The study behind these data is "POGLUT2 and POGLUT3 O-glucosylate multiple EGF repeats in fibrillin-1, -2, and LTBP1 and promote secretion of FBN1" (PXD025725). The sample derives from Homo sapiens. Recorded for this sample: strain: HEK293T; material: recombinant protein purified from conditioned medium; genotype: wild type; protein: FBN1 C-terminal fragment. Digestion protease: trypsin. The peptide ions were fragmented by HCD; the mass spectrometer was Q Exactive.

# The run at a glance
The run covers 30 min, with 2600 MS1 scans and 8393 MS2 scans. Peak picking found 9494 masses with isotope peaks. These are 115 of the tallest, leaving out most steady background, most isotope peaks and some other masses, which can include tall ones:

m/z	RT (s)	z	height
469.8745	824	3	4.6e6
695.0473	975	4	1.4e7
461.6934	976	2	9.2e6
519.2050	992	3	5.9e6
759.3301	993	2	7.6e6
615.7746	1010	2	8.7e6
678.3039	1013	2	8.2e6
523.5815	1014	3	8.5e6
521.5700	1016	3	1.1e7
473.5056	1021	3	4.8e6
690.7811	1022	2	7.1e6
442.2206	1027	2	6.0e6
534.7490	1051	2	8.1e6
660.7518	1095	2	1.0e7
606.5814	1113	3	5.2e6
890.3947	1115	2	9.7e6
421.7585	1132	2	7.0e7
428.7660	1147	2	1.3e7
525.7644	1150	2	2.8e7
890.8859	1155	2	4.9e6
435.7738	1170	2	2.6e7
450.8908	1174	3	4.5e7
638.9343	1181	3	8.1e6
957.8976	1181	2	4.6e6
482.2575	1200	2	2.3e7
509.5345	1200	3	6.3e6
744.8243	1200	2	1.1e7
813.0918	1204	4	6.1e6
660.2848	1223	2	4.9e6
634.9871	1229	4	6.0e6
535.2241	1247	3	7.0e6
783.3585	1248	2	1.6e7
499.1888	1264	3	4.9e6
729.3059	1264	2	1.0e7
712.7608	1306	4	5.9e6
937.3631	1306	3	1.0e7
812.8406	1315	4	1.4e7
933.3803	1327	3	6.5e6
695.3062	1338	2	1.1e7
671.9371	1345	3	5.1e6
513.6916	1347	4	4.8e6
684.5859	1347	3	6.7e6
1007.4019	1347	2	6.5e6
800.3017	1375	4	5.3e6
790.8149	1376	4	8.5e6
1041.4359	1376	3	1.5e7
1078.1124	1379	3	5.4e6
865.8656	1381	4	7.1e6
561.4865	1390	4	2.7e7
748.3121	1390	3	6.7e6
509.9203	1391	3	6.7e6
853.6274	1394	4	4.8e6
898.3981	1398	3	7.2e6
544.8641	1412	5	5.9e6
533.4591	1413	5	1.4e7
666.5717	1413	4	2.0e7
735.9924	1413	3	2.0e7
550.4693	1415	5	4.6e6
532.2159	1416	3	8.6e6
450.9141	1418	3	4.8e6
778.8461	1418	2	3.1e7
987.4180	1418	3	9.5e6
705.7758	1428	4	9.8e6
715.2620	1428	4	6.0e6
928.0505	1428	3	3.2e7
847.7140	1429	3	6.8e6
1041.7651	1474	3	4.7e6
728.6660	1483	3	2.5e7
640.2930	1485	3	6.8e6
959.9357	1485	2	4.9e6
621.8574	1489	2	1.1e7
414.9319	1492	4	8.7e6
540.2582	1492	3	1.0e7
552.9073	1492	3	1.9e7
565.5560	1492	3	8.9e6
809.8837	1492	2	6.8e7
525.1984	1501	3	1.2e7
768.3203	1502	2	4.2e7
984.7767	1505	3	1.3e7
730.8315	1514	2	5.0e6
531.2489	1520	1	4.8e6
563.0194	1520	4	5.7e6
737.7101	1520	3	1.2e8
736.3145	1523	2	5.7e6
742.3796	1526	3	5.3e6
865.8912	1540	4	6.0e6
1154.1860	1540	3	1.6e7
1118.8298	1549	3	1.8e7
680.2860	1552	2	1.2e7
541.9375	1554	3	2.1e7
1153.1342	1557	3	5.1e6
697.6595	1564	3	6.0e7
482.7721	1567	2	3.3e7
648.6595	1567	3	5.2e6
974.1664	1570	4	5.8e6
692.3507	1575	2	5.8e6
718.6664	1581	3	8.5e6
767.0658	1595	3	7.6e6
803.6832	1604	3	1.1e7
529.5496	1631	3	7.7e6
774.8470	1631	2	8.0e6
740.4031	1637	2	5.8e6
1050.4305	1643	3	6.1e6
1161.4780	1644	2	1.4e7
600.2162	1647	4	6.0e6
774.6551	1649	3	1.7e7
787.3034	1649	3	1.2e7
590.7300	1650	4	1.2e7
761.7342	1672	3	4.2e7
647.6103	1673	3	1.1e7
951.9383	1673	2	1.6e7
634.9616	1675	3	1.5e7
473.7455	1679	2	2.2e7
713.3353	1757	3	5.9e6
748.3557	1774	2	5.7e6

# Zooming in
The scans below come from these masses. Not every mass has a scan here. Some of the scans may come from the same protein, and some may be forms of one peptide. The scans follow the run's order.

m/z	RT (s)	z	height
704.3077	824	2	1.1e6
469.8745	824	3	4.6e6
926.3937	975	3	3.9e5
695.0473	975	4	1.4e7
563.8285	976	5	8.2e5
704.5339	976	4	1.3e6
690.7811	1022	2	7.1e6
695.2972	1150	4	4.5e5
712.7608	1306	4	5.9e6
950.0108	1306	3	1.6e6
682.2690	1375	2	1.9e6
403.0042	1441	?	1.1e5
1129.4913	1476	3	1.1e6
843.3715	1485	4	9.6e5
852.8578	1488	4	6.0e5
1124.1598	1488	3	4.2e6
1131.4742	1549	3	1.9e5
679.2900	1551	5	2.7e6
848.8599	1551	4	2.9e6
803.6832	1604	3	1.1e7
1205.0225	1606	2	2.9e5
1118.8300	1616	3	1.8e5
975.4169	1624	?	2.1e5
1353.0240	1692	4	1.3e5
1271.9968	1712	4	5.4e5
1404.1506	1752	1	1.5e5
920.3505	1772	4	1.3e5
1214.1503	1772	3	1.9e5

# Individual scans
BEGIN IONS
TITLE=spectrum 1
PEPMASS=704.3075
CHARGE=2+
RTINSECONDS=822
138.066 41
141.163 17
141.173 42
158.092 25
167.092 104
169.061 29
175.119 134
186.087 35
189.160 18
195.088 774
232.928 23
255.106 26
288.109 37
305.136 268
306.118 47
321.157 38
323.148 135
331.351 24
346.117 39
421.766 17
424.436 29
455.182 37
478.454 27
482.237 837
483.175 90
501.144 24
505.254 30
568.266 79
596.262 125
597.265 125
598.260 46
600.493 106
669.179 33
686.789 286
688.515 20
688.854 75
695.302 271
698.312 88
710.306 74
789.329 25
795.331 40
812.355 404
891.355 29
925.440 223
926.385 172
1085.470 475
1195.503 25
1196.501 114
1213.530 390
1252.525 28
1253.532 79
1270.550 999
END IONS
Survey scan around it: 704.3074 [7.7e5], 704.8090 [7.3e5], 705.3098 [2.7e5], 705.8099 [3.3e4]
Sequence: HGQC[Carbamidomethyl]INTDGSYR 99%
Assignments: 158.092 y1-17, 167.092 a2, 175.119 y1, 186.087 internal GQ, 195.088 b2, 305.136 b3-18, 306.118 b3-17, 321.157 y2-17, 323.148 b3, 346.117 internal GQC[Carbamidomethyl], 455.182 b8-17^2, 482.237 y4, 483.175 b4, 568.266 a5, 596.262 b5, 597.265 y5, 598.260 y10-18^2, 695.302 precursor-18^2, 698.312 y6, 710.306 b6, 795.331 y7-17, 812.355 y7, 925.440 y8, 926.385 b8, 1085.470 y9, 1196.501 y10-17, 1213.530 y10, 1253.532 y11-17, 1270.550 y11

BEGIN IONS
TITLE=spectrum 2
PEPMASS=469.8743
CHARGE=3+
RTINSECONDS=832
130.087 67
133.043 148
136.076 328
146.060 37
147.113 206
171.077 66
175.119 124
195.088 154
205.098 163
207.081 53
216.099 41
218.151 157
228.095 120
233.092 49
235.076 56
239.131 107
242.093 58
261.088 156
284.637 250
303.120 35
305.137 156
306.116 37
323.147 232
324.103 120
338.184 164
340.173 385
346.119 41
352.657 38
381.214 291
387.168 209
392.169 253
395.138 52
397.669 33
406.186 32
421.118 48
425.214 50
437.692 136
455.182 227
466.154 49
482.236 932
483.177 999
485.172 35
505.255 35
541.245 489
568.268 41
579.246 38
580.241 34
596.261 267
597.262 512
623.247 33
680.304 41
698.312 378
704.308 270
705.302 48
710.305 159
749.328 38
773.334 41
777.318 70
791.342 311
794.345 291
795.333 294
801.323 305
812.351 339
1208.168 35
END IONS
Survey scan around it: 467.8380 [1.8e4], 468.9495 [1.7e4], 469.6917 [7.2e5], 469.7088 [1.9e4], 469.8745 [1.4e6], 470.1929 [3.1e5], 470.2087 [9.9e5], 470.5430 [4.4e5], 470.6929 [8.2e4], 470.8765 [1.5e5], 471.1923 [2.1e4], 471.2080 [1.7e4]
Same neutral mass as scan 1, at another charge and at about the same time. The peaks in common include scan 1's b4, b5, b6, y1, y4, y5, y6 and y7.
Sequence: HGQC[Carbamidomethyl]INTDGSYR 99%
Assignments: 133.043 Imm-C(cam), 136.076 Imm-Y, 175.119 y1, 195.088 b2, 216.099 internal NT, 242.093 b4^2, 305.137 b3-18, 306.116 b3-17, 323.147 b3, 338.184 y2, 346.119 internal GQC[Carbamidomethyl], 397.669 b7-17^2, 406.186 b7^2, 425.214 y3, 455.182 b8-17^2, 466.154 b4-17, 482.236 y4, 483.177 b4, 568.268 a5, 579.246 y5-18, 580.241 y5-17, 596.261 b5, 597.262 y5, 680.304 y6-18, 698.312 y6, 704.308 precursor^2, 710.305 b6, 794.345 y7-18, 795.333 y7-17, 812.351 y7

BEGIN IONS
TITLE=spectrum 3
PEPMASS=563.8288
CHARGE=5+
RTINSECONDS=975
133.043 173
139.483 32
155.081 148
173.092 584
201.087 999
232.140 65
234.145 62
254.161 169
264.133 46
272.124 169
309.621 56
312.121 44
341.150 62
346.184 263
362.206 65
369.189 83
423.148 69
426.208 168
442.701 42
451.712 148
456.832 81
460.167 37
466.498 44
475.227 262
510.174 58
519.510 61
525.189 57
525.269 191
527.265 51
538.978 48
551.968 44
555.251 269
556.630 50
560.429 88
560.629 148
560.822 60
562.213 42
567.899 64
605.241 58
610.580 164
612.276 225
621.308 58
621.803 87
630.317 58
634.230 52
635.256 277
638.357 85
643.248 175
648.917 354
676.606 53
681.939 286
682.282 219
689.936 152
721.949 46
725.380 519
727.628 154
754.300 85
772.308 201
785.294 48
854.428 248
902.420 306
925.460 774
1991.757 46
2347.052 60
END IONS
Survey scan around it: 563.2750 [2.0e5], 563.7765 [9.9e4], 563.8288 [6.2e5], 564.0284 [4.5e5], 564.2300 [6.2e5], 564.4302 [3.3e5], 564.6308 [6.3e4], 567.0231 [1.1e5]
Sequence: RPDGEGC[Carbamidomethyl]VDENEC[Carbamidomethyl]QTKPGIC[Carbamidomethyl]ENGR and a calcium ion in place of two protons (+37.947 Da), position not fixed by the fragments 90%
Assignments: 133.043 Imm-C(cam), 232.140 y2, 254.161 b2, 309.621 y5-17^2, 346.184 y3, 369.189 b3, 426.208 b4, 442.701 y8-18^2, 451.712 y8^2, 475.227 y4, 555.251 b5, 560.429 precursor-17^5, 560.629 precursor-17^5+i, 612.276 b6, 621.308 y11-18^2, 621.803 y11-17^2, 630.317 y11^2, 634.230 b11^2, 635.256 y5, 648.917 y16^3, 681.939 y17^3, 689.936 b18^3, 727.628 b19^3, 754.300 y19^3, 772.308 b7, 902.420 y8

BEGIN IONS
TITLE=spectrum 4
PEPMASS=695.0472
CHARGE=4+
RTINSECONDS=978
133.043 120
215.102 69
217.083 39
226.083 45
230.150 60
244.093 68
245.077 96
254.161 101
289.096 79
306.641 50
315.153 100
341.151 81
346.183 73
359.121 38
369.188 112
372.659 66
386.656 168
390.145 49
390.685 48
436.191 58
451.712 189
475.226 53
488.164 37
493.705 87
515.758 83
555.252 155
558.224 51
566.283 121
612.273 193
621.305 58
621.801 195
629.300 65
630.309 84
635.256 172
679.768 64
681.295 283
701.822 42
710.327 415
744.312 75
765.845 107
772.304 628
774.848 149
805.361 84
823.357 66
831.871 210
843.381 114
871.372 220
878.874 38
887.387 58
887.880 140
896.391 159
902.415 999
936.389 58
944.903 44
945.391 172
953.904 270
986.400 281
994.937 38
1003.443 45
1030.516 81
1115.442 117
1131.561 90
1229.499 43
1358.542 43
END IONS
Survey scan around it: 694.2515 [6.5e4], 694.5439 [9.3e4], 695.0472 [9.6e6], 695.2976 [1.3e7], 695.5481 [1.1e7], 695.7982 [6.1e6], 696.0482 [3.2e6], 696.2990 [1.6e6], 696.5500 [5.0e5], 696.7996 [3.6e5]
Relative to scan 3, the neutral mass is about 37.95 Da lighter. Shared peaks include scan 3's b6, b7, y3, y4, y5, y8, y8^2 and y11^2.
Sequence: RPDGEGC[Carbamidomethyl]VDENEC[Carbamidomethyl]QTKPGIC[Carbamidomethyl]ENGR 99%
Assignments: 133.043 Imm-C(cam), 215.102 internal VD, 217.083 internal DE-28, 226.083 internal EN-18, 230.150 internal TK, 244.093 internal EN, 245.077 internal DE, 254.161 b2, 289.096 internal C[Carbamidomethyl]Q, 306.641 b6^2, 346.183 y3, 359.121 internal DEN, 369.188 b3, 386.656 b7^2, 390.145 internal C[Carbamidomethyl]QT, 436.191 b8^2, 451.712 y8^2, 475.226 y4, 488.164 internal DENE, 493.705 b9^2, 515.758 y9^2, 555.252 b5, 558.224 b10^2, 566.283 y10^2, 612.273 b6, 621.305 y11-18^2, 621.801 y11-17^2, 630.309 y11^2, 635.256 y5, 679.768 b12^2, 710.327 y12^2, 744.312 a7, 765.845 y13-18^2, 772.304 b7, 774.848 y13^2, 805.361 y7, 823.357 y14-17^2, 831.871 y14^2, 843.381 a8, 871.372 b8, 887.387 y15-18^2, 887.880 y15-17^2, 896.391 y15^2, 902.415 y8, 944.903 y16-18^2, 945.391 y16-17^2, 953.904 y16^2, 986.400 b9, 1003.443 y17^2, 1030.516 y9, 1115.442 b10, 1131.561 y10

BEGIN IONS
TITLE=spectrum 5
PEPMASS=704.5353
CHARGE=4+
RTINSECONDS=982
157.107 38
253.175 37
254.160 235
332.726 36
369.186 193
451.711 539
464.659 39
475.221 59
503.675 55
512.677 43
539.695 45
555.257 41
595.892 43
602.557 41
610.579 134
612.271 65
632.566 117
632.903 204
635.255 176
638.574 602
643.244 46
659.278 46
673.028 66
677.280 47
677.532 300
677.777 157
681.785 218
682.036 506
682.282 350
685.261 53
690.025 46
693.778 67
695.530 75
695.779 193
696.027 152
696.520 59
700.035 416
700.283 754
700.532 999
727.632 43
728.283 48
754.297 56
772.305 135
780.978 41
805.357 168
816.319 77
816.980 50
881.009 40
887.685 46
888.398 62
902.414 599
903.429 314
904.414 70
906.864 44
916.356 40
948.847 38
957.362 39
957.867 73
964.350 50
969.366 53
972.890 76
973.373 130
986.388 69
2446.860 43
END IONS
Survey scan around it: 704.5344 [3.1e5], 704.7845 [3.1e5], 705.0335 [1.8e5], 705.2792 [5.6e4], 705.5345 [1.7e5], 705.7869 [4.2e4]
The same neutral mass as scan 3, at another charge and at about the same time. A modification may sit on another residue here, which would move the fragments between the two sites. Shared peaks include scan 3's b6, b7, b19^3, y4, y5, y8, y8^2 and y19^3.
Sequence: RPDGEGC[Carbamidomethyl]VDENEC[Carbamidomethyl]QTKPGIC[Carbamidomethyl]ENGR with a calcium ion in place of two protons (+37.947 Da) (unlocalised) 90%
Assignments: 157.107 y1-18, 254.160 b2, 369.186 b3, 451.711 y8^2, 475.221 y4, 555.257 b5, 610.579 y15^3, 612.271 b6, 635.255 y5, 638.574 b16^3, 700.035 precursor-18^4, 700.283 precursor-17^4, 700.532 precursor-17^4+i, 727.632 b19^3, 754.297 y19^3, 772.305 b7, 780.978 b20^3, 805.357 y7, 816.319 y21^3, 881.009 b23^3, 902.414 y8, 906.864 y15-17^2, 948.847 b16-17^2, 957.362 b16^2, 957.867 b16^2+i, 964.350 y16-17^2, 969.366 b9-17, 972.890 y16^2, 986.388 b9

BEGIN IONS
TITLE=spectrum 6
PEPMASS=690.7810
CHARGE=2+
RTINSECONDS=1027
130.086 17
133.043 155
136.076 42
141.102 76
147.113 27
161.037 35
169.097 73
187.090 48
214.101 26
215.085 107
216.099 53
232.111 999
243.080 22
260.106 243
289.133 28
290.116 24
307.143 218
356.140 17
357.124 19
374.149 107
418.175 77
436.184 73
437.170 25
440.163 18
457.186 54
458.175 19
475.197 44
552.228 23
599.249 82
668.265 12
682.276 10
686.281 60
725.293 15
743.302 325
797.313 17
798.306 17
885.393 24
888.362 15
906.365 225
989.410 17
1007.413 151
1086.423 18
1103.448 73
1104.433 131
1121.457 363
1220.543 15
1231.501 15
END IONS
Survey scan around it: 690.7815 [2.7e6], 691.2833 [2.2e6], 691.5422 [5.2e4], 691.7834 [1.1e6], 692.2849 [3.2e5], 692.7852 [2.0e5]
Sequence: C[Carbamidomethyl]VNTYGSYEC[Carbamidomethyl]K 99%
Assignments: 130.086 y1-17, 133.043 a1, 136.076 Imm-Y, 147.113 y1, 216.099 internal NT, 232.111 a2, 260.106 b2, 289.133 y2-18, 290.116 y2-17, 307.143 y2, 356.140 b3-18, 357.124 b3-17, 374.149 b3, 418.175 y3-18, 436.184 y3, 457.186 b4-18, 458.175 b4-17, 475.197 b4, 552.228 y9-18^2, 599.249 y4, 668.265 y5-18, 686.281 y5, 725.293 y6-18, 743.302 y6, 888.362 y7-18, 906.365 y7, 989.410 y8-18, 1007.413 y8, 1103.448 y9-18, 1104.433 y9-17, 1121.457 y9

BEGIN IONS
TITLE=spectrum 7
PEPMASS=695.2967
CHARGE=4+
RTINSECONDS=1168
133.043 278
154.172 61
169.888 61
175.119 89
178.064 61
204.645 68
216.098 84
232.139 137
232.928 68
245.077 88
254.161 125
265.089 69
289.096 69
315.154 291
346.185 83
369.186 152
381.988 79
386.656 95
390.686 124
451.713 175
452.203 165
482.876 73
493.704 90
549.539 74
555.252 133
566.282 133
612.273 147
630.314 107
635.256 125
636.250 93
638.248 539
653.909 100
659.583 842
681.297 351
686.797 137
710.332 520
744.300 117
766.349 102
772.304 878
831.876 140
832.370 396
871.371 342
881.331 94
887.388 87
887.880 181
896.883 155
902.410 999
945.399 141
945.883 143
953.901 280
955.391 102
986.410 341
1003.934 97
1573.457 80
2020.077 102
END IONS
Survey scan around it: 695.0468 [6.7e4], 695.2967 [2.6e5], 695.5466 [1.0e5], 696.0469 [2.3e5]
Sequence: RPDGEGC[Carbamidomethyl]VDENEC[Carbamidomethyl]QTKPGIC[Carbamidomethyl]ENGR via the M+1 peak 60%; or RPDGEGC[Carbamidomethyl]VDEN[Deamidated]EC[Carbamidomethyl]QTKPGIC[Carbamidomethyl]ENGR 25%
Deamidation and a 13C precursor both add about 1 Da.
Assignments (best match): 133.043 Imm-C(cam), 175.119 y1, 232.139 y2, 245.077 internal DE, 254.161 b2, 289.096 internal C[Carbamidomethyl]Q, 346.185 y3, 369.186 b3, 386.656 b7^2, 451.713 y8^2, 493.704 b9^2, 555.252 b5, 566.282 y10^2, 612.273 b6, 630.314 y11^2, 635.256 y5, 710.332 y12^2, 772.304 b7, 831.876 y14^2, 832.370 y14^2+i, 871.371 b8, 887.388 y15-18^2, 887.880 y15-17^2, 902.410 y8, 945.399 y16-17^2, 953.901 y16^2, 986.410 b9

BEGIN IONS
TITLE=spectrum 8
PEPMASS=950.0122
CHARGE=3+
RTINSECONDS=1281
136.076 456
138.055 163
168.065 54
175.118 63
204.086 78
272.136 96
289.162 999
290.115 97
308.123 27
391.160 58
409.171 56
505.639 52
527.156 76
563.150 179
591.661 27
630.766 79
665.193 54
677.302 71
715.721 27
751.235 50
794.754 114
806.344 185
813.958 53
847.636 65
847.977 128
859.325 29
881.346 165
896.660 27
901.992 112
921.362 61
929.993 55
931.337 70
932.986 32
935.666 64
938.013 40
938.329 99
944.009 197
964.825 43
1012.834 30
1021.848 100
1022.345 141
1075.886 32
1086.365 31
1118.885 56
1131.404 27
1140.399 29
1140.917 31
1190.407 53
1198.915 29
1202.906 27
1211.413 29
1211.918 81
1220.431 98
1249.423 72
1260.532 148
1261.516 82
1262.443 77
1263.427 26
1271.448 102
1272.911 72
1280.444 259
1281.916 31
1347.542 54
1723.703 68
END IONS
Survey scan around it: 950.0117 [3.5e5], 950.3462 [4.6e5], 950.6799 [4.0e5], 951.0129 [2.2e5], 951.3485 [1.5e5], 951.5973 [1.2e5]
Sequence: GSYTC[Carbamidomethyl]EC[Carbamidomethyl]NDGFTASPNQDEC[Carbamidomethyl]LDNR with a calcium ion in place of two protons (+37.947 Da); the site is not settled 90%
Assignments: 136.076 Imm-Y, 175.118 y1, 272.136 y2-17, 289.162 y2, 290.115 b3-18, 308.123 b3, 391.160 b4-18, 409.171 b4, 630.766 y10^2, 677.302 y5, 806.344 y6, 847.636 y21^3, 847.977 y21^3+i, 901.992 y22^3, 921.362 y7, 944.009 precursor-18^3, 1075.886 y18^2, 1131.404 y19-18^2, 1140.399 y19^2, 1211.413 y20-18^2, 1211.918 y20-17^2, 1220.431 y20^2, 1260.532 y10, 1262.443 y21-17^2, 1347.542 y11, 1723.703 y15

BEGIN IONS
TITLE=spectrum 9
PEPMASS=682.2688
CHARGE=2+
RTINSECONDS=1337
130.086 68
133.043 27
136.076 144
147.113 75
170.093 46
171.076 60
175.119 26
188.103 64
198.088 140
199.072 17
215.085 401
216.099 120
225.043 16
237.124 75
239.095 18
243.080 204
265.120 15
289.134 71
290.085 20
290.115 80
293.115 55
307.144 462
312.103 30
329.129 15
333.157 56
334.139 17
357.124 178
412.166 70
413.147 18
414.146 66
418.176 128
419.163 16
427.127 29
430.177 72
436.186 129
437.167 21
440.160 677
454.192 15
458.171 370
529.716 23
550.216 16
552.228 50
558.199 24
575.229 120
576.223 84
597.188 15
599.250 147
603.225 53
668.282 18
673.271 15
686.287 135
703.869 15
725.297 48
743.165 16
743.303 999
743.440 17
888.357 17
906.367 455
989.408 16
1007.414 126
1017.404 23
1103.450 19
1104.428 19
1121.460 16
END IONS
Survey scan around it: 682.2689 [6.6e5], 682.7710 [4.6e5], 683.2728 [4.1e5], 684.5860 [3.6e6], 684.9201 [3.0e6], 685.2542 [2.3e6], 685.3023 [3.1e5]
Against scan 6, the neutral mass is about 17.02 Da lighter. The peaks in common include that scan's y2, y3, y4, y5, y6, y7, y8 and y9. Shifted by that mass: that scan's b2 to 243.080, b3 to 357.124, b4 to 458.171.
Sequence: C[Pyro-carbamidomethyl]VNTYGSYEC[Carbamidomethyl]K 75%; or another sequence or form 25%
Assignments: 130.086 y1-17, 133.043 Imm-C(cam), 136.076 Imm-Y, 147.113 y1, 188.103 internal NT-28, 198.088 internal NT-18, 215.085 a2, 216.099 internal NT, 237.124 internal TY-28, 243.080 b2, 265.120 internal TY, 289.134 y2-18, 290.115 y2-17, 293.115 internal YE, 307.144 y2, 329.129 a3, 357.124 b3, 418.176 y3-18, 419.163 y3-17, 430.177 a4, 436.186 y3, 437.167 internal GSYE, 440.160 b4-18, 458.171 b4, 552.228 y9-18^2, 599.250 y4, 603.225 b5-18, 686.287 y5, 725.297 y6-18, 743.303 y6, 888.357 y7-18, 906.367 y7, 989.408 y8-18, 1007.414 y8, 1103.450 y9-18, 1104.428 y9-17, 1121.460 y9

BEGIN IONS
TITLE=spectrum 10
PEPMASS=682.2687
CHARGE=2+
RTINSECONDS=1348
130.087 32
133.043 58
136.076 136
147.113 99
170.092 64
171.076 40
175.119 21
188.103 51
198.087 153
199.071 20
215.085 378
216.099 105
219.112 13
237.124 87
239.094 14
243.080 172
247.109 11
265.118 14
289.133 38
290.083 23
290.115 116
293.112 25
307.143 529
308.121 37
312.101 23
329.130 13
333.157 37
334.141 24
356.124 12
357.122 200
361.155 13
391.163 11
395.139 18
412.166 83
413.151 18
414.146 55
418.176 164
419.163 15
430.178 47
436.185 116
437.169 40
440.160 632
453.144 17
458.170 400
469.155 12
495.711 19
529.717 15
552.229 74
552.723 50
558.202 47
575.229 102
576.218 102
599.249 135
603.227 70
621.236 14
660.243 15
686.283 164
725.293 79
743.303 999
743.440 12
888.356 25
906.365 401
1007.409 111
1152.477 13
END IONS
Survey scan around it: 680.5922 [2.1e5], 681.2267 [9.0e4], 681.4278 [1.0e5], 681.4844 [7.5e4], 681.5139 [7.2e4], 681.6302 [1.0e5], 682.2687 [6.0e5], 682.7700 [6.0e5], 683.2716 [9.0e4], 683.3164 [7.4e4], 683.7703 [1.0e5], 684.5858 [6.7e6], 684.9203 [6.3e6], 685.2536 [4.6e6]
Against scan 6, this peptide measures about 17.02 Da lighter. Recurring here: that scan's y1, y2, y3, y4, y5, y6, y7 and y8. Moved by the same mass: that scan's b2 to 243.080, b3 to 357.122, b4 to 458.170.
Sequence: C[Pyro-carbamidomethyl]VNTYGSYEC[Carbamidomethyl]K 75%; or another sequence or form 25%
Assignments: 130.087 y1-17, 133.043 Imm-C(cam), 136.076 Imm-Y, 147.113 y1, 188.103 internal NT-28, 198.087 internal NT-18, 215.085 a2, 216.099 internal NT, 237.124 internal TY-28, 243.080 b2, 247.109 internal TY-18, 265.118 internal TY, 289.133 y2-18, 290.083 internal EC[Carbamidomethyl], 290.115 y2-17, 293.112 internal YE, 307.143 y2, 308.121 internal YGS, 329.130 a3, 357.122 b3, 418.176 y3-18, 419.163 y3-17, 430.178 a4, 436.185 y3, 437.169 internal GSYE, 440.160 b4-18, 453.144 internal YEC[Carbamidomethyl], 458.170 b4, 552.229 y9-18^2, 552.723 y9-17^2, 599.249 y4, 603.227 b5-18, 621.236 b5, 660.243 b6-18, 686.283 y5, 725.293 y6-18, 743.303 y6, 888.356 y7-18, 906.365 y7, 1007.409 y8

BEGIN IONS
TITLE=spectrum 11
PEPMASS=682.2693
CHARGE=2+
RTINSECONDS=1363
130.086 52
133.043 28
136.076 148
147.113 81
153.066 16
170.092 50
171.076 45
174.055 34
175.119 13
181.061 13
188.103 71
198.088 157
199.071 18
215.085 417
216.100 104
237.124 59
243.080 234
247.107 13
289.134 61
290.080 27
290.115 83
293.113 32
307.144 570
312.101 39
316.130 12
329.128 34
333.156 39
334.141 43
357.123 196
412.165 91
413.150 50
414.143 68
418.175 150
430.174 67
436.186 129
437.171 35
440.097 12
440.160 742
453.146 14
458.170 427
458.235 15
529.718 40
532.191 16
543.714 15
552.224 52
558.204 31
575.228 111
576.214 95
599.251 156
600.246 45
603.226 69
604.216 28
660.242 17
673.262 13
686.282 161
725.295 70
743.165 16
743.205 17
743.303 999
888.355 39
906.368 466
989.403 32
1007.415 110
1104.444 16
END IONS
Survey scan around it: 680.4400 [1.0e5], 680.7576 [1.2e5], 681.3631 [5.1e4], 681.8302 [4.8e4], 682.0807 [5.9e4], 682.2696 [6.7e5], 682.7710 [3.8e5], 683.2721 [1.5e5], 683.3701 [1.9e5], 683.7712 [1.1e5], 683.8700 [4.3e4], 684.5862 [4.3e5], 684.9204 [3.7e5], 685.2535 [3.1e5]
Against scan 6, the neutral mass is about 17.02 Da lighter. Recurring here: that scan's y1, y2, y3, y4, y5, y6, y7 and y8. Moved by the same mass: scan 6's b3 to 357.123, b4 to 458.170.
Sequence: C[Carbamidomethyl]VN[Ammonia-loss]TYGSYEC[Carbamidomethyl]K 55%; or another sequence or form 45%
Assignments: 130.086 y1-17, 133.043 a1, 136.076 Imm-Y, 147.113 y1, 171.076 internal N[Ammonia-loss]T-28, 181.061 internal N[Ammonia-loss]T-18, 199.071 internal N[Ammonia-loss]T, 289.134 y2-18, 290.080 internal EC[Carbamidomethyl], 290.115 y2-17, 293.113 internal YE, 307.144 y2, 329.128 a3, 357.123 b3, 418.175 y3-18, 430.174 a4, 436.186 y3, 440.160 b4-18, 453.146 internal YEC[Carbamidomethyl], 458.170 b4, 543.714 y9-18^2, 599.251 y4, 603.226 b5-18, 660.242 b6-18, 673.262 precursor-18^2, 686.282 y5, 725.295 y6-18, 743.303 y6, 888.355 y7-18, 906.368 y7, 989.403 y8-18, 1007.415 y8

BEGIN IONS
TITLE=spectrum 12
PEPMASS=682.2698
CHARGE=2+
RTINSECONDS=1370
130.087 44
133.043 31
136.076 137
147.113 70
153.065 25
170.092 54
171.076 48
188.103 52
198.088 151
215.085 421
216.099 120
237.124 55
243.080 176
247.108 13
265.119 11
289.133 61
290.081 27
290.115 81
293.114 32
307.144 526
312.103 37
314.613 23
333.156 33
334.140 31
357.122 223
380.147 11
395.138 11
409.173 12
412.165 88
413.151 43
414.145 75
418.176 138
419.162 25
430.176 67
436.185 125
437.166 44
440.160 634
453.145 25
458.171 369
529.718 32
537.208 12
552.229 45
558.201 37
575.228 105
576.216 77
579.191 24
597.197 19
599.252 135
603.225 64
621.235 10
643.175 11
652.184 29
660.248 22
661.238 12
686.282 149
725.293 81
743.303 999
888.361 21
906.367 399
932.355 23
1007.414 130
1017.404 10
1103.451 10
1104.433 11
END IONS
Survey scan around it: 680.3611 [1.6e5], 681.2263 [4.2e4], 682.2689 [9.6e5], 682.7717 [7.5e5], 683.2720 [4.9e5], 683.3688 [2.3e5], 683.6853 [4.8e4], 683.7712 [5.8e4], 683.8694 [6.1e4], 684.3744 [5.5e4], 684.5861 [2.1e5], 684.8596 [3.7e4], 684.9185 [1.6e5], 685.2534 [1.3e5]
Sequence: unknown

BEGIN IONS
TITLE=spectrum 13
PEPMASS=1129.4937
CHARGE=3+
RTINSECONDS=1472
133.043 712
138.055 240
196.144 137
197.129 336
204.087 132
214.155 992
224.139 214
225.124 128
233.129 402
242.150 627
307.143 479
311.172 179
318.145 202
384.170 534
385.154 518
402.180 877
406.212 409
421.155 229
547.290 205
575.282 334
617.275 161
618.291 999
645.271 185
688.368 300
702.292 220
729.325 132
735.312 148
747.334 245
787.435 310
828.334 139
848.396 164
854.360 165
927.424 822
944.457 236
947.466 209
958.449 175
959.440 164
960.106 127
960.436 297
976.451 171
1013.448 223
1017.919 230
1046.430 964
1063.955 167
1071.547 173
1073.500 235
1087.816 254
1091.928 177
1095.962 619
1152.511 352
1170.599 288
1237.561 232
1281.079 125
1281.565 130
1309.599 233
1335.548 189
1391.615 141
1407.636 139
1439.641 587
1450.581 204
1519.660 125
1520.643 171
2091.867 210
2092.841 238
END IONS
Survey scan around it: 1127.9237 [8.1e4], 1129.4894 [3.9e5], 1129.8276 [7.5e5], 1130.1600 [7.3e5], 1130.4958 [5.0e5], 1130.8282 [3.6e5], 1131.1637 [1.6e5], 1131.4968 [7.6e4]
Sequence: QIC[Carbamidomethyl]PYGSGIIVGP[Oxidation]DDSAVDM[Oxidation]DEC[Carbamidomethyl]KEPDVC[Carbamidomethyl]K 30%; or another sequence or form 70%
Assignments: 133.043 Imm-C(cam), 214.155 a2, 224.139 b2-18, 225.124 b2-17, 242.150 b2, 307.143 y2, 318.145 internal PYG, 384.170 b3-18, 385.154 b3-17, 402.180 b3, 406.212 y3, 421.155 internal C[Carbamidomethyl]PY, 575.282 internal PYGSGI, 618.291 y5, 645.271 b5-17, 702.292 b6-17, 729.325 y6-18, 747.334 y6, 958.449 b9-18, 976.451 b9, 1170.599 b11-18

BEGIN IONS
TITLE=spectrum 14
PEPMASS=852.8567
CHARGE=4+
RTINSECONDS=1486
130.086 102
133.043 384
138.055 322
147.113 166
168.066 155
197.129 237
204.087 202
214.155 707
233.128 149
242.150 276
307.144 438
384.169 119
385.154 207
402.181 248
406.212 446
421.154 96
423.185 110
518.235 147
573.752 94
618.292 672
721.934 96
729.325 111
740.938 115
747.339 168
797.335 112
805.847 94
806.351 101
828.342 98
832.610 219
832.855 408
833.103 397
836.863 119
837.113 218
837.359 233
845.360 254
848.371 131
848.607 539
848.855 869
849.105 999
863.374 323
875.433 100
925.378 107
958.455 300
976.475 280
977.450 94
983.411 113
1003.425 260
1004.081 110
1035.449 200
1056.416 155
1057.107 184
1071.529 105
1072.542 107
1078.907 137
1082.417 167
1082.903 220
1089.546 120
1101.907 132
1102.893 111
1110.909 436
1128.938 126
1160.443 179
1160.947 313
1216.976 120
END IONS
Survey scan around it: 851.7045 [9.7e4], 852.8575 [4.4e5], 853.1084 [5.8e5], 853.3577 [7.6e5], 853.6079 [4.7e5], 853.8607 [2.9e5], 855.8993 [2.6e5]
Sequence: QIC[Carbamidomethyl]PYGSGIIVGPDDSAVDM[Oxidation]DEC[Carbamidomethyl]KEPDVC[Carbamidomethyl]K + a calcium ion in place of two protons (+37.947 Da) (site open) 80%; or QIC[Carbamidomethyl]PYGSGIIVGP[Oxidation]DDSAVDMDEC[Carbamidomethyl]KEPDVC[Carbamidomethyl]K with a calcium ion in place of two protons (+37.947 Da); the site is not settled 10%
Localization is not certain.
Assignments (best match): 130.086 y1-17, 133.043 Imm-C(cam), 147.113 y1, 214.155 a2, 242.150 b2, 307.144 y2, 384.169 b3-18, 385.154 b3-17, 402.181 b3, 406.212 y3, 421.154 internal C[Carbamidomethyl]PY, 518.235 y8^2, 573.752 y9-18^2, 618.292 y5, 721.934 y18^3, 729.325 y6-18, 740.938 y19^3, 747.339 y6, 806.351 b7, 836.863 precursor-64^4, 837.113 precursor-64^4+i, 837.359 precursor-64^4+2i, 845.360 b8-18, 848.607 precursor-17^4, 848.855 precursor-17^4+i, 849.105 precursor-17^4+2i, 863.374 b8, 875.433 y7, 958.455 b9-18, 1056.416 y28^3, 1071.529 b10-18, 1078.907 y19-64^2, 1089.546 b10, 1101.907 y19-18^2, 1110.909 y19^2, 1160.443 y20^2, 1160.947 y20^2+i, 1216.976 y21^2

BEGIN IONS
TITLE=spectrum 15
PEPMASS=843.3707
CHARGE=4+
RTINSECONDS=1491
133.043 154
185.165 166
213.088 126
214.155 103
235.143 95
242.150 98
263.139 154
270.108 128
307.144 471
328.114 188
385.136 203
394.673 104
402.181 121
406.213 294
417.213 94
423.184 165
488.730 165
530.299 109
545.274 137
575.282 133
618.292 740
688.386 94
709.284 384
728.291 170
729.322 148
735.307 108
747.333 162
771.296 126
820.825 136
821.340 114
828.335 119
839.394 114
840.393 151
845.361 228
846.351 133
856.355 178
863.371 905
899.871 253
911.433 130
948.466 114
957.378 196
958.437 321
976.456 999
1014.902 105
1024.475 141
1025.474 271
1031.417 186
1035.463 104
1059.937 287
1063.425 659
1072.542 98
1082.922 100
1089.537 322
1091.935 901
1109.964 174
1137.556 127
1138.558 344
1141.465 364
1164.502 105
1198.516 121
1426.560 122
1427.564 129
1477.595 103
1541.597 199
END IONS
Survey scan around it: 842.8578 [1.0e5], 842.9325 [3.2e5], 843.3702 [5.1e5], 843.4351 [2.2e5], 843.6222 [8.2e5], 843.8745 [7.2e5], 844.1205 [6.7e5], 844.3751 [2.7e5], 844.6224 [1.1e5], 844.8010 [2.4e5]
Sequence: QIC[Carbamidomethyl]PYGSGIIVGPDDSAVDM[Oxidation]DEC[Carbamidomethyl]KEPDVC[Carbamidomethyl]K 99%
Assignments: 133.043 Imm-C(cam), 213.088 internal PD, 214.155 a2, 242.150 b2, 270.108 internal GPD, 307.144 y2, 328.114 internal PDD, 385.136 internal GPDD, 402.181 b3, 406.213 y3, 575.282 internal PYGSGI, 618.292 y5, 709.284 y18^3, 728.291 y19^3, 729.322 y6-18, 747.333 y6, 771.296 y12^2, 820.825 y13^2, 845.361 b8-18, 846.351 b8-17, 856.355 y14^2, 863.371 b8, 899.871 y15^2, 948.466 a9, 957.378 y16^2, 958.437 b9-18, 976.456 b9, 1014.902 y17^2, 1031.417 y18-64^2, 1035.463 y8, 1059.937 y19-64^2, 1063.425 y18^2, 1082.922 y19-18^2, 1089.537 b10, 1091.935 y19^2, 1141.465 y20^2, 1164.502 y9, 1426.560 y11, 1427.564 y11+i, 1477.595 y12-64, 1541.597 y12

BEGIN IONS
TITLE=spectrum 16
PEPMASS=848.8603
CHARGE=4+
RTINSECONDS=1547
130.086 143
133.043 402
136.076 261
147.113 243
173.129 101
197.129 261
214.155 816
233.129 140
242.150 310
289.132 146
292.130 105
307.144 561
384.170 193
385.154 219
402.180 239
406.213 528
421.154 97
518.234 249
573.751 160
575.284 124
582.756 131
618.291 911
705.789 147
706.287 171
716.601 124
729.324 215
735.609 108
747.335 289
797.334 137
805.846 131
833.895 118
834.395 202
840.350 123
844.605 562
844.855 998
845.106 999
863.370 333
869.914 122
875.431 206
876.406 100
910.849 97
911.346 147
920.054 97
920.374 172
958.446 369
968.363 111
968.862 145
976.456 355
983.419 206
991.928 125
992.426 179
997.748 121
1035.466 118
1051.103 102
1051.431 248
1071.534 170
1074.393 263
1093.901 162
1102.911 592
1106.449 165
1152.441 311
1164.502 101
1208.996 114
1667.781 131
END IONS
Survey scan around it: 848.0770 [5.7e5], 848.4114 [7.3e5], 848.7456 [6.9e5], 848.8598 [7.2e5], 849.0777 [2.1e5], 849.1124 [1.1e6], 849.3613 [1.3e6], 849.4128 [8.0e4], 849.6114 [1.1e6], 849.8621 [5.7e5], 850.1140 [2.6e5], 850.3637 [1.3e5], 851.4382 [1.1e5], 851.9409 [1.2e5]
Relative to scan 15, this peptide measures about 21.96 Da heavier. Shared peaks include that scan's b8, b9, y2, y3, y5, y6, y8 and y9. Shifted by that mass, divided by the ion's charge: that scan's y16^2 to 968.363, y18^2 to 1074.393, y18^3 to 716.601, y19^2 to 1102.911, y19^3 to 735.609.
Sequence: QIC[Carbamidomethyl]PYGSGIIVGPDDSAVDMDEC[Carbamidomethyl]KEPDVC[Carbamidomethyl]K with a potassium ion in place of a proton (+37.956 Da) (unlocalised) 90%
Assignments: 130.086 y1-17, 133.043 Imm-C(cam), 136.076 Imm-Y, 147.113 y1, 214.155 a2, 242.150 b2, 289.132 y2-18, 307.144 y2, 384.170 b3-18, 385.154 b3-17, 402.180 b3, 406.213 y3, 421.154 internal C[Carbamidomethyl]PY, 518.234 y8^2, 573.751 y9-18^2, 575.284 internal PYGSGI, 582.756 y9^2, 618.291 y5, 705.789 y11^2, 706.287 y11^2+i, 716.601 y18^3, 729.324 y6-18, 735.609 y19^3, 747.335 y6, 844.605 precursor-17^4, 844.855 precursor-17^4+i, 845.106 precursor-17^4+2i, 863.370 b8, 875.431 y7, 958.446 b9-18, 968.363 y16^2, 968.862 y16^2+i, 976.456 b9, 997.748 y27^3, 1035.466 y8, 1051.103 y28^3, 1051.431 y28^3+i, 1071.534 b10-18, 1074.393 y18^2, 1093.901 y19-18^2, 1102.911 y19^2, 1152.441 y20^2, 1164.502 y9, 1208.996 y21^2

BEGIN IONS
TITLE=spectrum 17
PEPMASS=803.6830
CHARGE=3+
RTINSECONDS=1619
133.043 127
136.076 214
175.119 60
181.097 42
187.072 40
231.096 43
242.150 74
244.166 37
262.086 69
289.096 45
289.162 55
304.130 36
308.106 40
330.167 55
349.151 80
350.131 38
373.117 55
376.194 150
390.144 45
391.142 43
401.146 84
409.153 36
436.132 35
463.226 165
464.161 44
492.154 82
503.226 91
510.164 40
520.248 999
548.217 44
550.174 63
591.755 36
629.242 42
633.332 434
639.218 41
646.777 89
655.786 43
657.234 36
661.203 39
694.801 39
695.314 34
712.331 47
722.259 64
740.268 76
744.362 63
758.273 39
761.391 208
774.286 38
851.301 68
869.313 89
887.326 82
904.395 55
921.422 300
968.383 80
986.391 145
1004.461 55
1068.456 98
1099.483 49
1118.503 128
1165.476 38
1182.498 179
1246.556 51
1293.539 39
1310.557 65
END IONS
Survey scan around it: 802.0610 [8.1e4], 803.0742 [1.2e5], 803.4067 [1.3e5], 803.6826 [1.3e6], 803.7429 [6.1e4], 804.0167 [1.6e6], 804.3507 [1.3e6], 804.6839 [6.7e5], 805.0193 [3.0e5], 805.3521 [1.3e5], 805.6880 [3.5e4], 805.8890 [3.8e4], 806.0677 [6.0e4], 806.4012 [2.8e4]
Sequence: EGYC[Carbamidomethyl]FTEVLQNM[Oxidation]C[Carbamidomethyl]QIGSSNR 99%
Assignments: 133.043 Imm-C(cam), 136.076 Imm-Y, 175.119 y1, 187.072 b2, 231.096 internal TE, 242.150 internal LQ, 262.086 internal NM[Oxidation], 289.096 internal C[Carbamidomethyl]Q, 289.162 y2, 308.106 internal C[Carbamidomethyl]F, 330.167 internal TEV, 350.131 b3, 376.194 y3, 390.144 internal QNM[Oxidation], 391.142 internal C[Carbamidomethyl]FT-18, 409.153 internal C[Carbamidomethyl]FT, 436.132 internal M[Oxidation]C[Carbamidomethyl]Q, 463.226 y4, 492.154 b4-18, 503.226 y5-17, 510.164 b4, 520.248 y5, 550.174 internal QNM[Oxidation]C[Carbamidomethyl], 591.755 y10^2, 629.242 a5, 633.332 y6, 639.218 b5-18, 646.777 y11-18^2, 655.786 y11^2, 657.234 b5, 712.331 y12^2, 740.268 b6-18, 744.362 y7-17, 761.391 y7, 869.313 b7-18, 887.326 b7, 904.395 y8-17, 921.422 y8, 968.383 b8-18, 986.391 b8, 1004.461 y9-64, 1068.456 y9, 1099.483 b9, 1118.503 y10-64, 1165.476 y10-17, 1182.498 y10, 1246.556 y11-64, 1293.539 y11-17, 1310.557 y11

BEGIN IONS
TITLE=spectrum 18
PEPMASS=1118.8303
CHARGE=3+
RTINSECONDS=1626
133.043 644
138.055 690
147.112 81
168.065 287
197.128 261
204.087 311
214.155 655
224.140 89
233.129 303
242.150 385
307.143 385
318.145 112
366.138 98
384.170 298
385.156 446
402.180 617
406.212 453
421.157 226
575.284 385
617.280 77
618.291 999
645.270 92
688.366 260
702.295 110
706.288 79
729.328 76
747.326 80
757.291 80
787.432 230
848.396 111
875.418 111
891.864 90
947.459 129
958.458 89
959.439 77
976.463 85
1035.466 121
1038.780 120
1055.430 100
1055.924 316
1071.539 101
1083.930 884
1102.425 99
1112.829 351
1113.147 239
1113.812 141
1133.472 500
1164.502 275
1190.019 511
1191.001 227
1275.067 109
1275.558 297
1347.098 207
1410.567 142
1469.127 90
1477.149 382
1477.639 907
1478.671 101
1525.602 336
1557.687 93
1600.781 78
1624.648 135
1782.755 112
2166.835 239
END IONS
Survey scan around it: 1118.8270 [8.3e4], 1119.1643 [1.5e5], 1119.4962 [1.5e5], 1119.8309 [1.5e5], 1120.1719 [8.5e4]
Relative to scan 15, the neutral mass is about 15.98 Da lighter. Shared peaks include scan 15's b3, b9, y2, y3, y5, y6, y8 and y9. Moved by the same mass, divided by the ion's charge: that scan's y11 to 1410.567, y12 to 1525.602, y15^2 to 891.864, y18^2 to 1055.430, y19^2 to 1083.930.
Sequence: QIC[Carbamidomethyl]PYGSGIIVGPDDSAVDMDEC[Carbamidomethyl]KEPDVC[Carbamidomethyl]K 99%
Assignments: 133.043 Imm-C(cam), 147.112 y1, 214.155 a2, 224.140 b2-18, 242.150 b2, 307.143 y2, 318.145 internal PYG, 384.170 b3-18, 385.156 b3-17, 402.180 b3, 406.212 y3, 421.157 internal C[Carbamidomethyl]PY, 575.284 internal PYGSGI, 618.291 y5, 645.270 b5-17, 702.295 b6-17, 729.328 y6-18, 747.326 y6, 875.418 y7, 891.864 y15^2, 958.458 b9-18, 959.439 b9-17, 976.463 b9, 1035.466 y8, 1055.430 y18^2, 1071.539 b10-18, 1083.930 y19^2, 1112.829 precursor-18^3, 1113.147 precursor-17^3, 1133.472 y20^2, 1164.502 y9, 1190.019 y21^2, 1275.067 y23^2, 1275.558 y23^2+i, 1347.098 y25^2, 1410.567 y11, 1477.149 y27^2, 1477.639 y27^2+i, 1525.602 y12, 1624.648 y13, 1782.755 y15, 2166.835 y19

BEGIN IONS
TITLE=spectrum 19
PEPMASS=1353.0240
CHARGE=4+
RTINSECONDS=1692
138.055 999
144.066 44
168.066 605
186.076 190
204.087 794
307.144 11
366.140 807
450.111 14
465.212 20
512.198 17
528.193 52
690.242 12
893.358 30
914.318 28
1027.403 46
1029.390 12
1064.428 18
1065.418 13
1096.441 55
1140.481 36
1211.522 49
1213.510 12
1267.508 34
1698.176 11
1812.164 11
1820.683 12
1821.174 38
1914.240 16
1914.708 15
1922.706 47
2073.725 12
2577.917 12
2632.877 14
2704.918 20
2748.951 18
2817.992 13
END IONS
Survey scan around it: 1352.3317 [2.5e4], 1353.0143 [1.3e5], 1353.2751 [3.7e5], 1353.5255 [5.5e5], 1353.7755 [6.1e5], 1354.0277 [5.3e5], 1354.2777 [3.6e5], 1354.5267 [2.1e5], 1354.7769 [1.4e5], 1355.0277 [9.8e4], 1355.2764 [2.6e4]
Sequence: no peptide assigned

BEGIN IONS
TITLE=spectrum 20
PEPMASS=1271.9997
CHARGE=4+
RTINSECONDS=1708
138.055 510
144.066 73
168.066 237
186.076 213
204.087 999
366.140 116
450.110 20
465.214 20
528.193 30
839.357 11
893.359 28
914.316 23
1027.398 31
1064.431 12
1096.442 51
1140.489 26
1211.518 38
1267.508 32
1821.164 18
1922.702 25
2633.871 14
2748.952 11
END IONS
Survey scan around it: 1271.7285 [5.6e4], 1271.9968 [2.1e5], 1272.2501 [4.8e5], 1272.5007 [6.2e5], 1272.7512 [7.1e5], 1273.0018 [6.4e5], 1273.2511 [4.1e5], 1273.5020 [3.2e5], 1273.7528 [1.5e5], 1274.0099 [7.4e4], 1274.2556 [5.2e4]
Sequence: no confident match

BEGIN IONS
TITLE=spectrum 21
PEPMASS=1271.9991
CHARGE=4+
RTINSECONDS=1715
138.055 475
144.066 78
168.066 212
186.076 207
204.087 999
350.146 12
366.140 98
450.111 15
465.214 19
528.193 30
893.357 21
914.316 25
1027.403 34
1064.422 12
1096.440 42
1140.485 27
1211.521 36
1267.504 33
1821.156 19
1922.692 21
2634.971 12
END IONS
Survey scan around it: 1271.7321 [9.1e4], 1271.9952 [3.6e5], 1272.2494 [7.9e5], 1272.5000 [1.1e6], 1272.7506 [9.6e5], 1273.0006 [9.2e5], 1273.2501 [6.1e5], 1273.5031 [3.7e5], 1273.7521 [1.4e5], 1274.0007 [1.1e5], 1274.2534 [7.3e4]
Sequence: no confident match

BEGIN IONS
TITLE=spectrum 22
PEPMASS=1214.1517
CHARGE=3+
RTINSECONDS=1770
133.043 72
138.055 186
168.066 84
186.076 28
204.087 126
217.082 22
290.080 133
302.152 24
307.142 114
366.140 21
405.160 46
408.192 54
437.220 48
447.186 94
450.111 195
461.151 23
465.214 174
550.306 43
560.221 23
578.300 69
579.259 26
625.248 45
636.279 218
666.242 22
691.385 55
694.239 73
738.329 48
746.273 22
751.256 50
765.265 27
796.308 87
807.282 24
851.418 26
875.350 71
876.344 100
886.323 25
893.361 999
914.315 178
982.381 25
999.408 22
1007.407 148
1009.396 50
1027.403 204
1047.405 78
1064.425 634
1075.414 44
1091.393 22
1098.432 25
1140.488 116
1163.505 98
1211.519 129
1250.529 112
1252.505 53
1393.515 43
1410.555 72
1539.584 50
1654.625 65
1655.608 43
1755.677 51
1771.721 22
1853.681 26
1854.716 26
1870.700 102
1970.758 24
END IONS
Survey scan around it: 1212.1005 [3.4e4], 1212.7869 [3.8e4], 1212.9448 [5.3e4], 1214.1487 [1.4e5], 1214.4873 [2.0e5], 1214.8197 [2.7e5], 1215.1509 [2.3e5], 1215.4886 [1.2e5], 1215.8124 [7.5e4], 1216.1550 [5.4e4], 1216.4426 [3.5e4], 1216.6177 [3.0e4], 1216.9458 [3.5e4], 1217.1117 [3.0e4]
Sequence: C[Carbamidomethyl]EC[Carbamidomethyl]PFGYILAGNEC[Carbamidomethyl]VDTDEC[Carbamidomethyl]SVGNPC[Carbamidomethyl]GNGTC[Carbamidomethyl]K 99%
Assignments: 133.043 a1, 217.082 internal DT, 290.080 b2, 302.152 internal PFG, 307.142 y2, 405.160 internal C[Carbamidomethyl]PF, 408.192 y3, 447.186 y8^2, 450.111 b3, 461.151 internal DTDE, 465.214 y4, 578.300 internal PFGYI, 579.259 y5, 636.279 y6, 666.242 a5, 691.385 internal PFGYIL, 694.239 b5, 751.256 b6, 796.308 y7, 875.350 y8-18, 876.344 y8-17, 886.323 a7, 893.361 y8, 914.315 b7, 999.408 a8, 1007.407 y9, 1009.396 b8-18, 1027.403 b8, 1047.405 y10-17, 1064.425 y10, 1140.488 b9, 1163.505 y11, 1211.519 b10, 1250.529 y12, 1410.555 y13, 1539.584 y14, 1654.625 y15, 1755.677 y16, 1853.681 y17-17, 1870.700 y17

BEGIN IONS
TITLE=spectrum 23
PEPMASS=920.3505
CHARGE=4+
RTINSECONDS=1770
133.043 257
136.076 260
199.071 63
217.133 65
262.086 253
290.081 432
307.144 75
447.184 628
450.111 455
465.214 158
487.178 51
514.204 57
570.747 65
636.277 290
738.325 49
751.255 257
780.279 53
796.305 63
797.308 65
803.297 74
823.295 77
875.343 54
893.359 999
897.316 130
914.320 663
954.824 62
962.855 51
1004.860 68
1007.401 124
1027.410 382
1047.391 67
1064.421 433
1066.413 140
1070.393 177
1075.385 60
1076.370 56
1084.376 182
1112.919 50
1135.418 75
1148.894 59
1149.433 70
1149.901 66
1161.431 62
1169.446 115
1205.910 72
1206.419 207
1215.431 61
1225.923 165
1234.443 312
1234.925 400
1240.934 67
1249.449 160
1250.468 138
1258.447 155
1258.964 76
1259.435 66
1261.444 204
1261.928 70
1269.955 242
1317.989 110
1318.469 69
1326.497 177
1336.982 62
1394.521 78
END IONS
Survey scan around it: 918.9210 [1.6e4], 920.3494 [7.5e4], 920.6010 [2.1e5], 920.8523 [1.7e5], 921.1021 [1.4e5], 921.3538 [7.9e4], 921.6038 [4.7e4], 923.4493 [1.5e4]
Relative to scan 22, this peptide measures about 37.94 Da heavier. Recurring here: that scan's y2, y4, y6, y7, y8, y8^2, y9 and y10.
Sequence: C[Carbamidomethyl]EC[Carbamidomethyl]PFGYILAGNEC[Carbamidomethyl]VDTDEC[Carbamidomethyl]SVGNPC[Carbamidomethyl]GNGTC[Carbamidomethyl]K + a potassium ion in place of a proton (+37.956 Da) (site open) 90%
Assignments: 133.043 a1, 136.076 Imm-Y, 262.086 a2, 290.081 b2, 307.144 y2, 447.184 y8^2, 450.111 b3, 465.214 y4, 636.277 y6, 751.255 b6, 780.279 y14-18^2, 796.305 y7, 797.308 y7+i, 875.343 y8-18, 893.359 y8, 897.316 y16^2, 914.320 b7, 954.824 y17^2, 1007.401 y9, 1027.410 b8, 1047.391 y10-17, 1064.421 y10, 1075.385 y19-18^2, 1084.376 y19^2, 1148.894 y20^2, 1205.910 y21^2, 1225.923 y22-17^2, 1234.443 y22^2, 1261.444 y23-17^2, 1269.955 y23^2, 1317.989 y24-17^2, 1326.497 y24^2

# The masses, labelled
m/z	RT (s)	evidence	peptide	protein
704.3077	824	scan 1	HGQC[Carbamidomethyl]INTDGSYR	FBN1
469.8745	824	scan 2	HGQC[Carbamidomethyl]INTDGSYR	FBN1
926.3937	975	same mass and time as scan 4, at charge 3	RPDGEGC[Carbamidomethyl]VDENEC[Carbamidomethyl]QTKPGIC[Carbamidomethyl]ENGR	FBN1
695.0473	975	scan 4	RPDGEGC[Carbamidomethyl]VDENEC[Carbamidomethyl]QTKPGIC[Carbamidomethyl]ENGR	FBN1
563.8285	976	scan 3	RPDGEGC[Carbamidomethyl]VDENEC[Carbamidomethyl]QTKPGIC[Carbamidomethyl]ENGR, carrying a calcium ion in place of two protons (+37.947 Da) at an undetermined site	FBN1
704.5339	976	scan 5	RPDGEGC[Carbamidomethyl]VDENEC[Carbamidomethyl]QTKPGIC[Carbamidomethyl]ENGR and a calcium ion in place of two protons (+37.947 Da), position not fixed by the fragments	FBN1
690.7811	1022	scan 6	C[Carbamidomethyl]VNTYGSYEC[Carbamidomethyl]K	FBN1
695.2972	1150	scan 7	RPDGEGC[Carbamidomethyl]VDENEC[Carbamidomethyl]QTKPGIC[Carbamidomethyl]ENGR via the M+1 peak (uncertain)	FBN1
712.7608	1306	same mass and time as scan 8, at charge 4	GSYTC[Carbamidomethyl]EC[Carbamidomethyl]NDGFTASPNQDEC[Carbamidomethyl]LDNR + a calcium ion in place of two protons (+37.947 Da) (site open)	FBN1
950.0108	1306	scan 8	GSYTC[Carbamidomethyl]EC[Carbamidomethyl]NDGFTASPNQDEC[Carbamidomethyl]LDNR, carrying a calcium ion in place of two protons (+37.947 Da) at an undetermined site	FBN1
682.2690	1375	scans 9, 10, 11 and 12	C[Pyro-carbamidomethyl]VNTYGSYEC[Carbamidomethyl]K (uncertain)	FBN1, if the peptide is right
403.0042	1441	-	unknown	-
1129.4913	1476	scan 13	QIC[Carbamidomethyl]PYGSGIIVGP[Oxidation]DDSAVDM[Oxidation]DEC[Carbamidomethyl]KEPDVC[Carbamidomethyl]K (only a guess)	FBN1, if the peptide is right
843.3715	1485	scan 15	QIC[Carbamidomethyl]PYGSGIIVGPDDSAVDM[Oxidation]DEC[Carbamidomethyl]KEPDVC[Carbamidomethyl]K	FBN1
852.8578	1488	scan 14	QIC[Carbamidomethyl]PYGSGIIVGPDDSAVDM[Oxidation]DEC[Carbamidomethyl]KEPDVC[Carbamidomethyl]K, carrying a calcium ion in place of two protons (+37.947 Da) at an undetermined site (site uncertain)	FBN1
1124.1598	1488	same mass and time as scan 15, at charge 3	QIC[Carbamidomethyl]PYGSGIIVGPDDSAVDM[Oxidation]DEC[Carbamidomethyl]KEPDVC[Carbamidomethyl]K	FBN1
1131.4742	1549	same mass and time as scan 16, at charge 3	QIC[Carbamidomethyl]PYGSGIIVGPDDSAVDMDEC[Carbamidomethyl]KEPDVC[Carbamidomethyl]K and a potassium ion in place of a proton (+37.956 Da), position not fixed by the fragments	FBN1
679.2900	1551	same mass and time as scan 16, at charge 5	QIC[Carbamidomethyl]PYGSGIIVGPDDSAVDMDEC[Carbamidomethyl]KEPDVC[Carbamidomethyl]K plus a potassium ion in place of a proton (+37.956 Da), site not determined	FBN1
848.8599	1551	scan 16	QIC[Carbamidomethyl]PYGSGIIVGPDDSAVDMDEC[Carbamidomethyl]KEPDVC[Carbamidomethyl]K + a potassium ion in place of a proton (+37.956 Da) (site open)	FBN1
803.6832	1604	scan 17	EGYC[Carbamidomethyl]FTEVLQNM[Oxidation]C[Carbamidomethyl]QIGSSNR	FBN1
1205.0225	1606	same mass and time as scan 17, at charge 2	EGYC[Carbamidomethyl]FTEVLQNM[Oxidation]C[Carbamidomethyl]QIGSSNR	FBN1
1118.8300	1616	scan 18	QIC[Carbamidomethyl]PYGSGIIVGPDDSAVDMDEC[Carbamidomethyl]KEPDVC[Carbamidomethyl]K	FBN1
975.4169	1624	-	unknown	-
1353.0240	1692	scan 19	unknown	-
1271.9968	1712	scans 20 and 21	unknown	-
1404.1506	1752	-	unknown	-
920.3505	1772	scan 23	C[Carbamidomethyl]EC[Carbamidomethyl]PFGYILAGNEC[Carbamidomethyl]VDTDEC[Carbamidomethyl]SVGNPC[Carbamidomethyl]GNGTC[Carbamidomethyl]K with a potassium ion in place of a proton (+37.956 Da); the site is not settled	FBN1
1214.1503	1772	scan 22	C[Carbamidomethyl]EC[Carbamidomethyl]PFGYILAGNEC[Carbamidomethyl]VDTDEC[Carbamidomethyl]SVGNPC[Carbamidomethyl]GNGTC[Carbamidomethyl]K	FBN1

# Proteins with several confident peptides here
- Scans 1, 2, 3, 4, 5, 6, 7, 8, 14, 15, 16, 17, 18, 22 and 23: 7 peptides of Fibrillin-1 (FBN1, P35555). These scans cover residues 2109-2182, 2221-2231, 2283-2306 and 2312-2355 of its 2871 residues. Scans 9, 10, 11 and 13 may belong here too.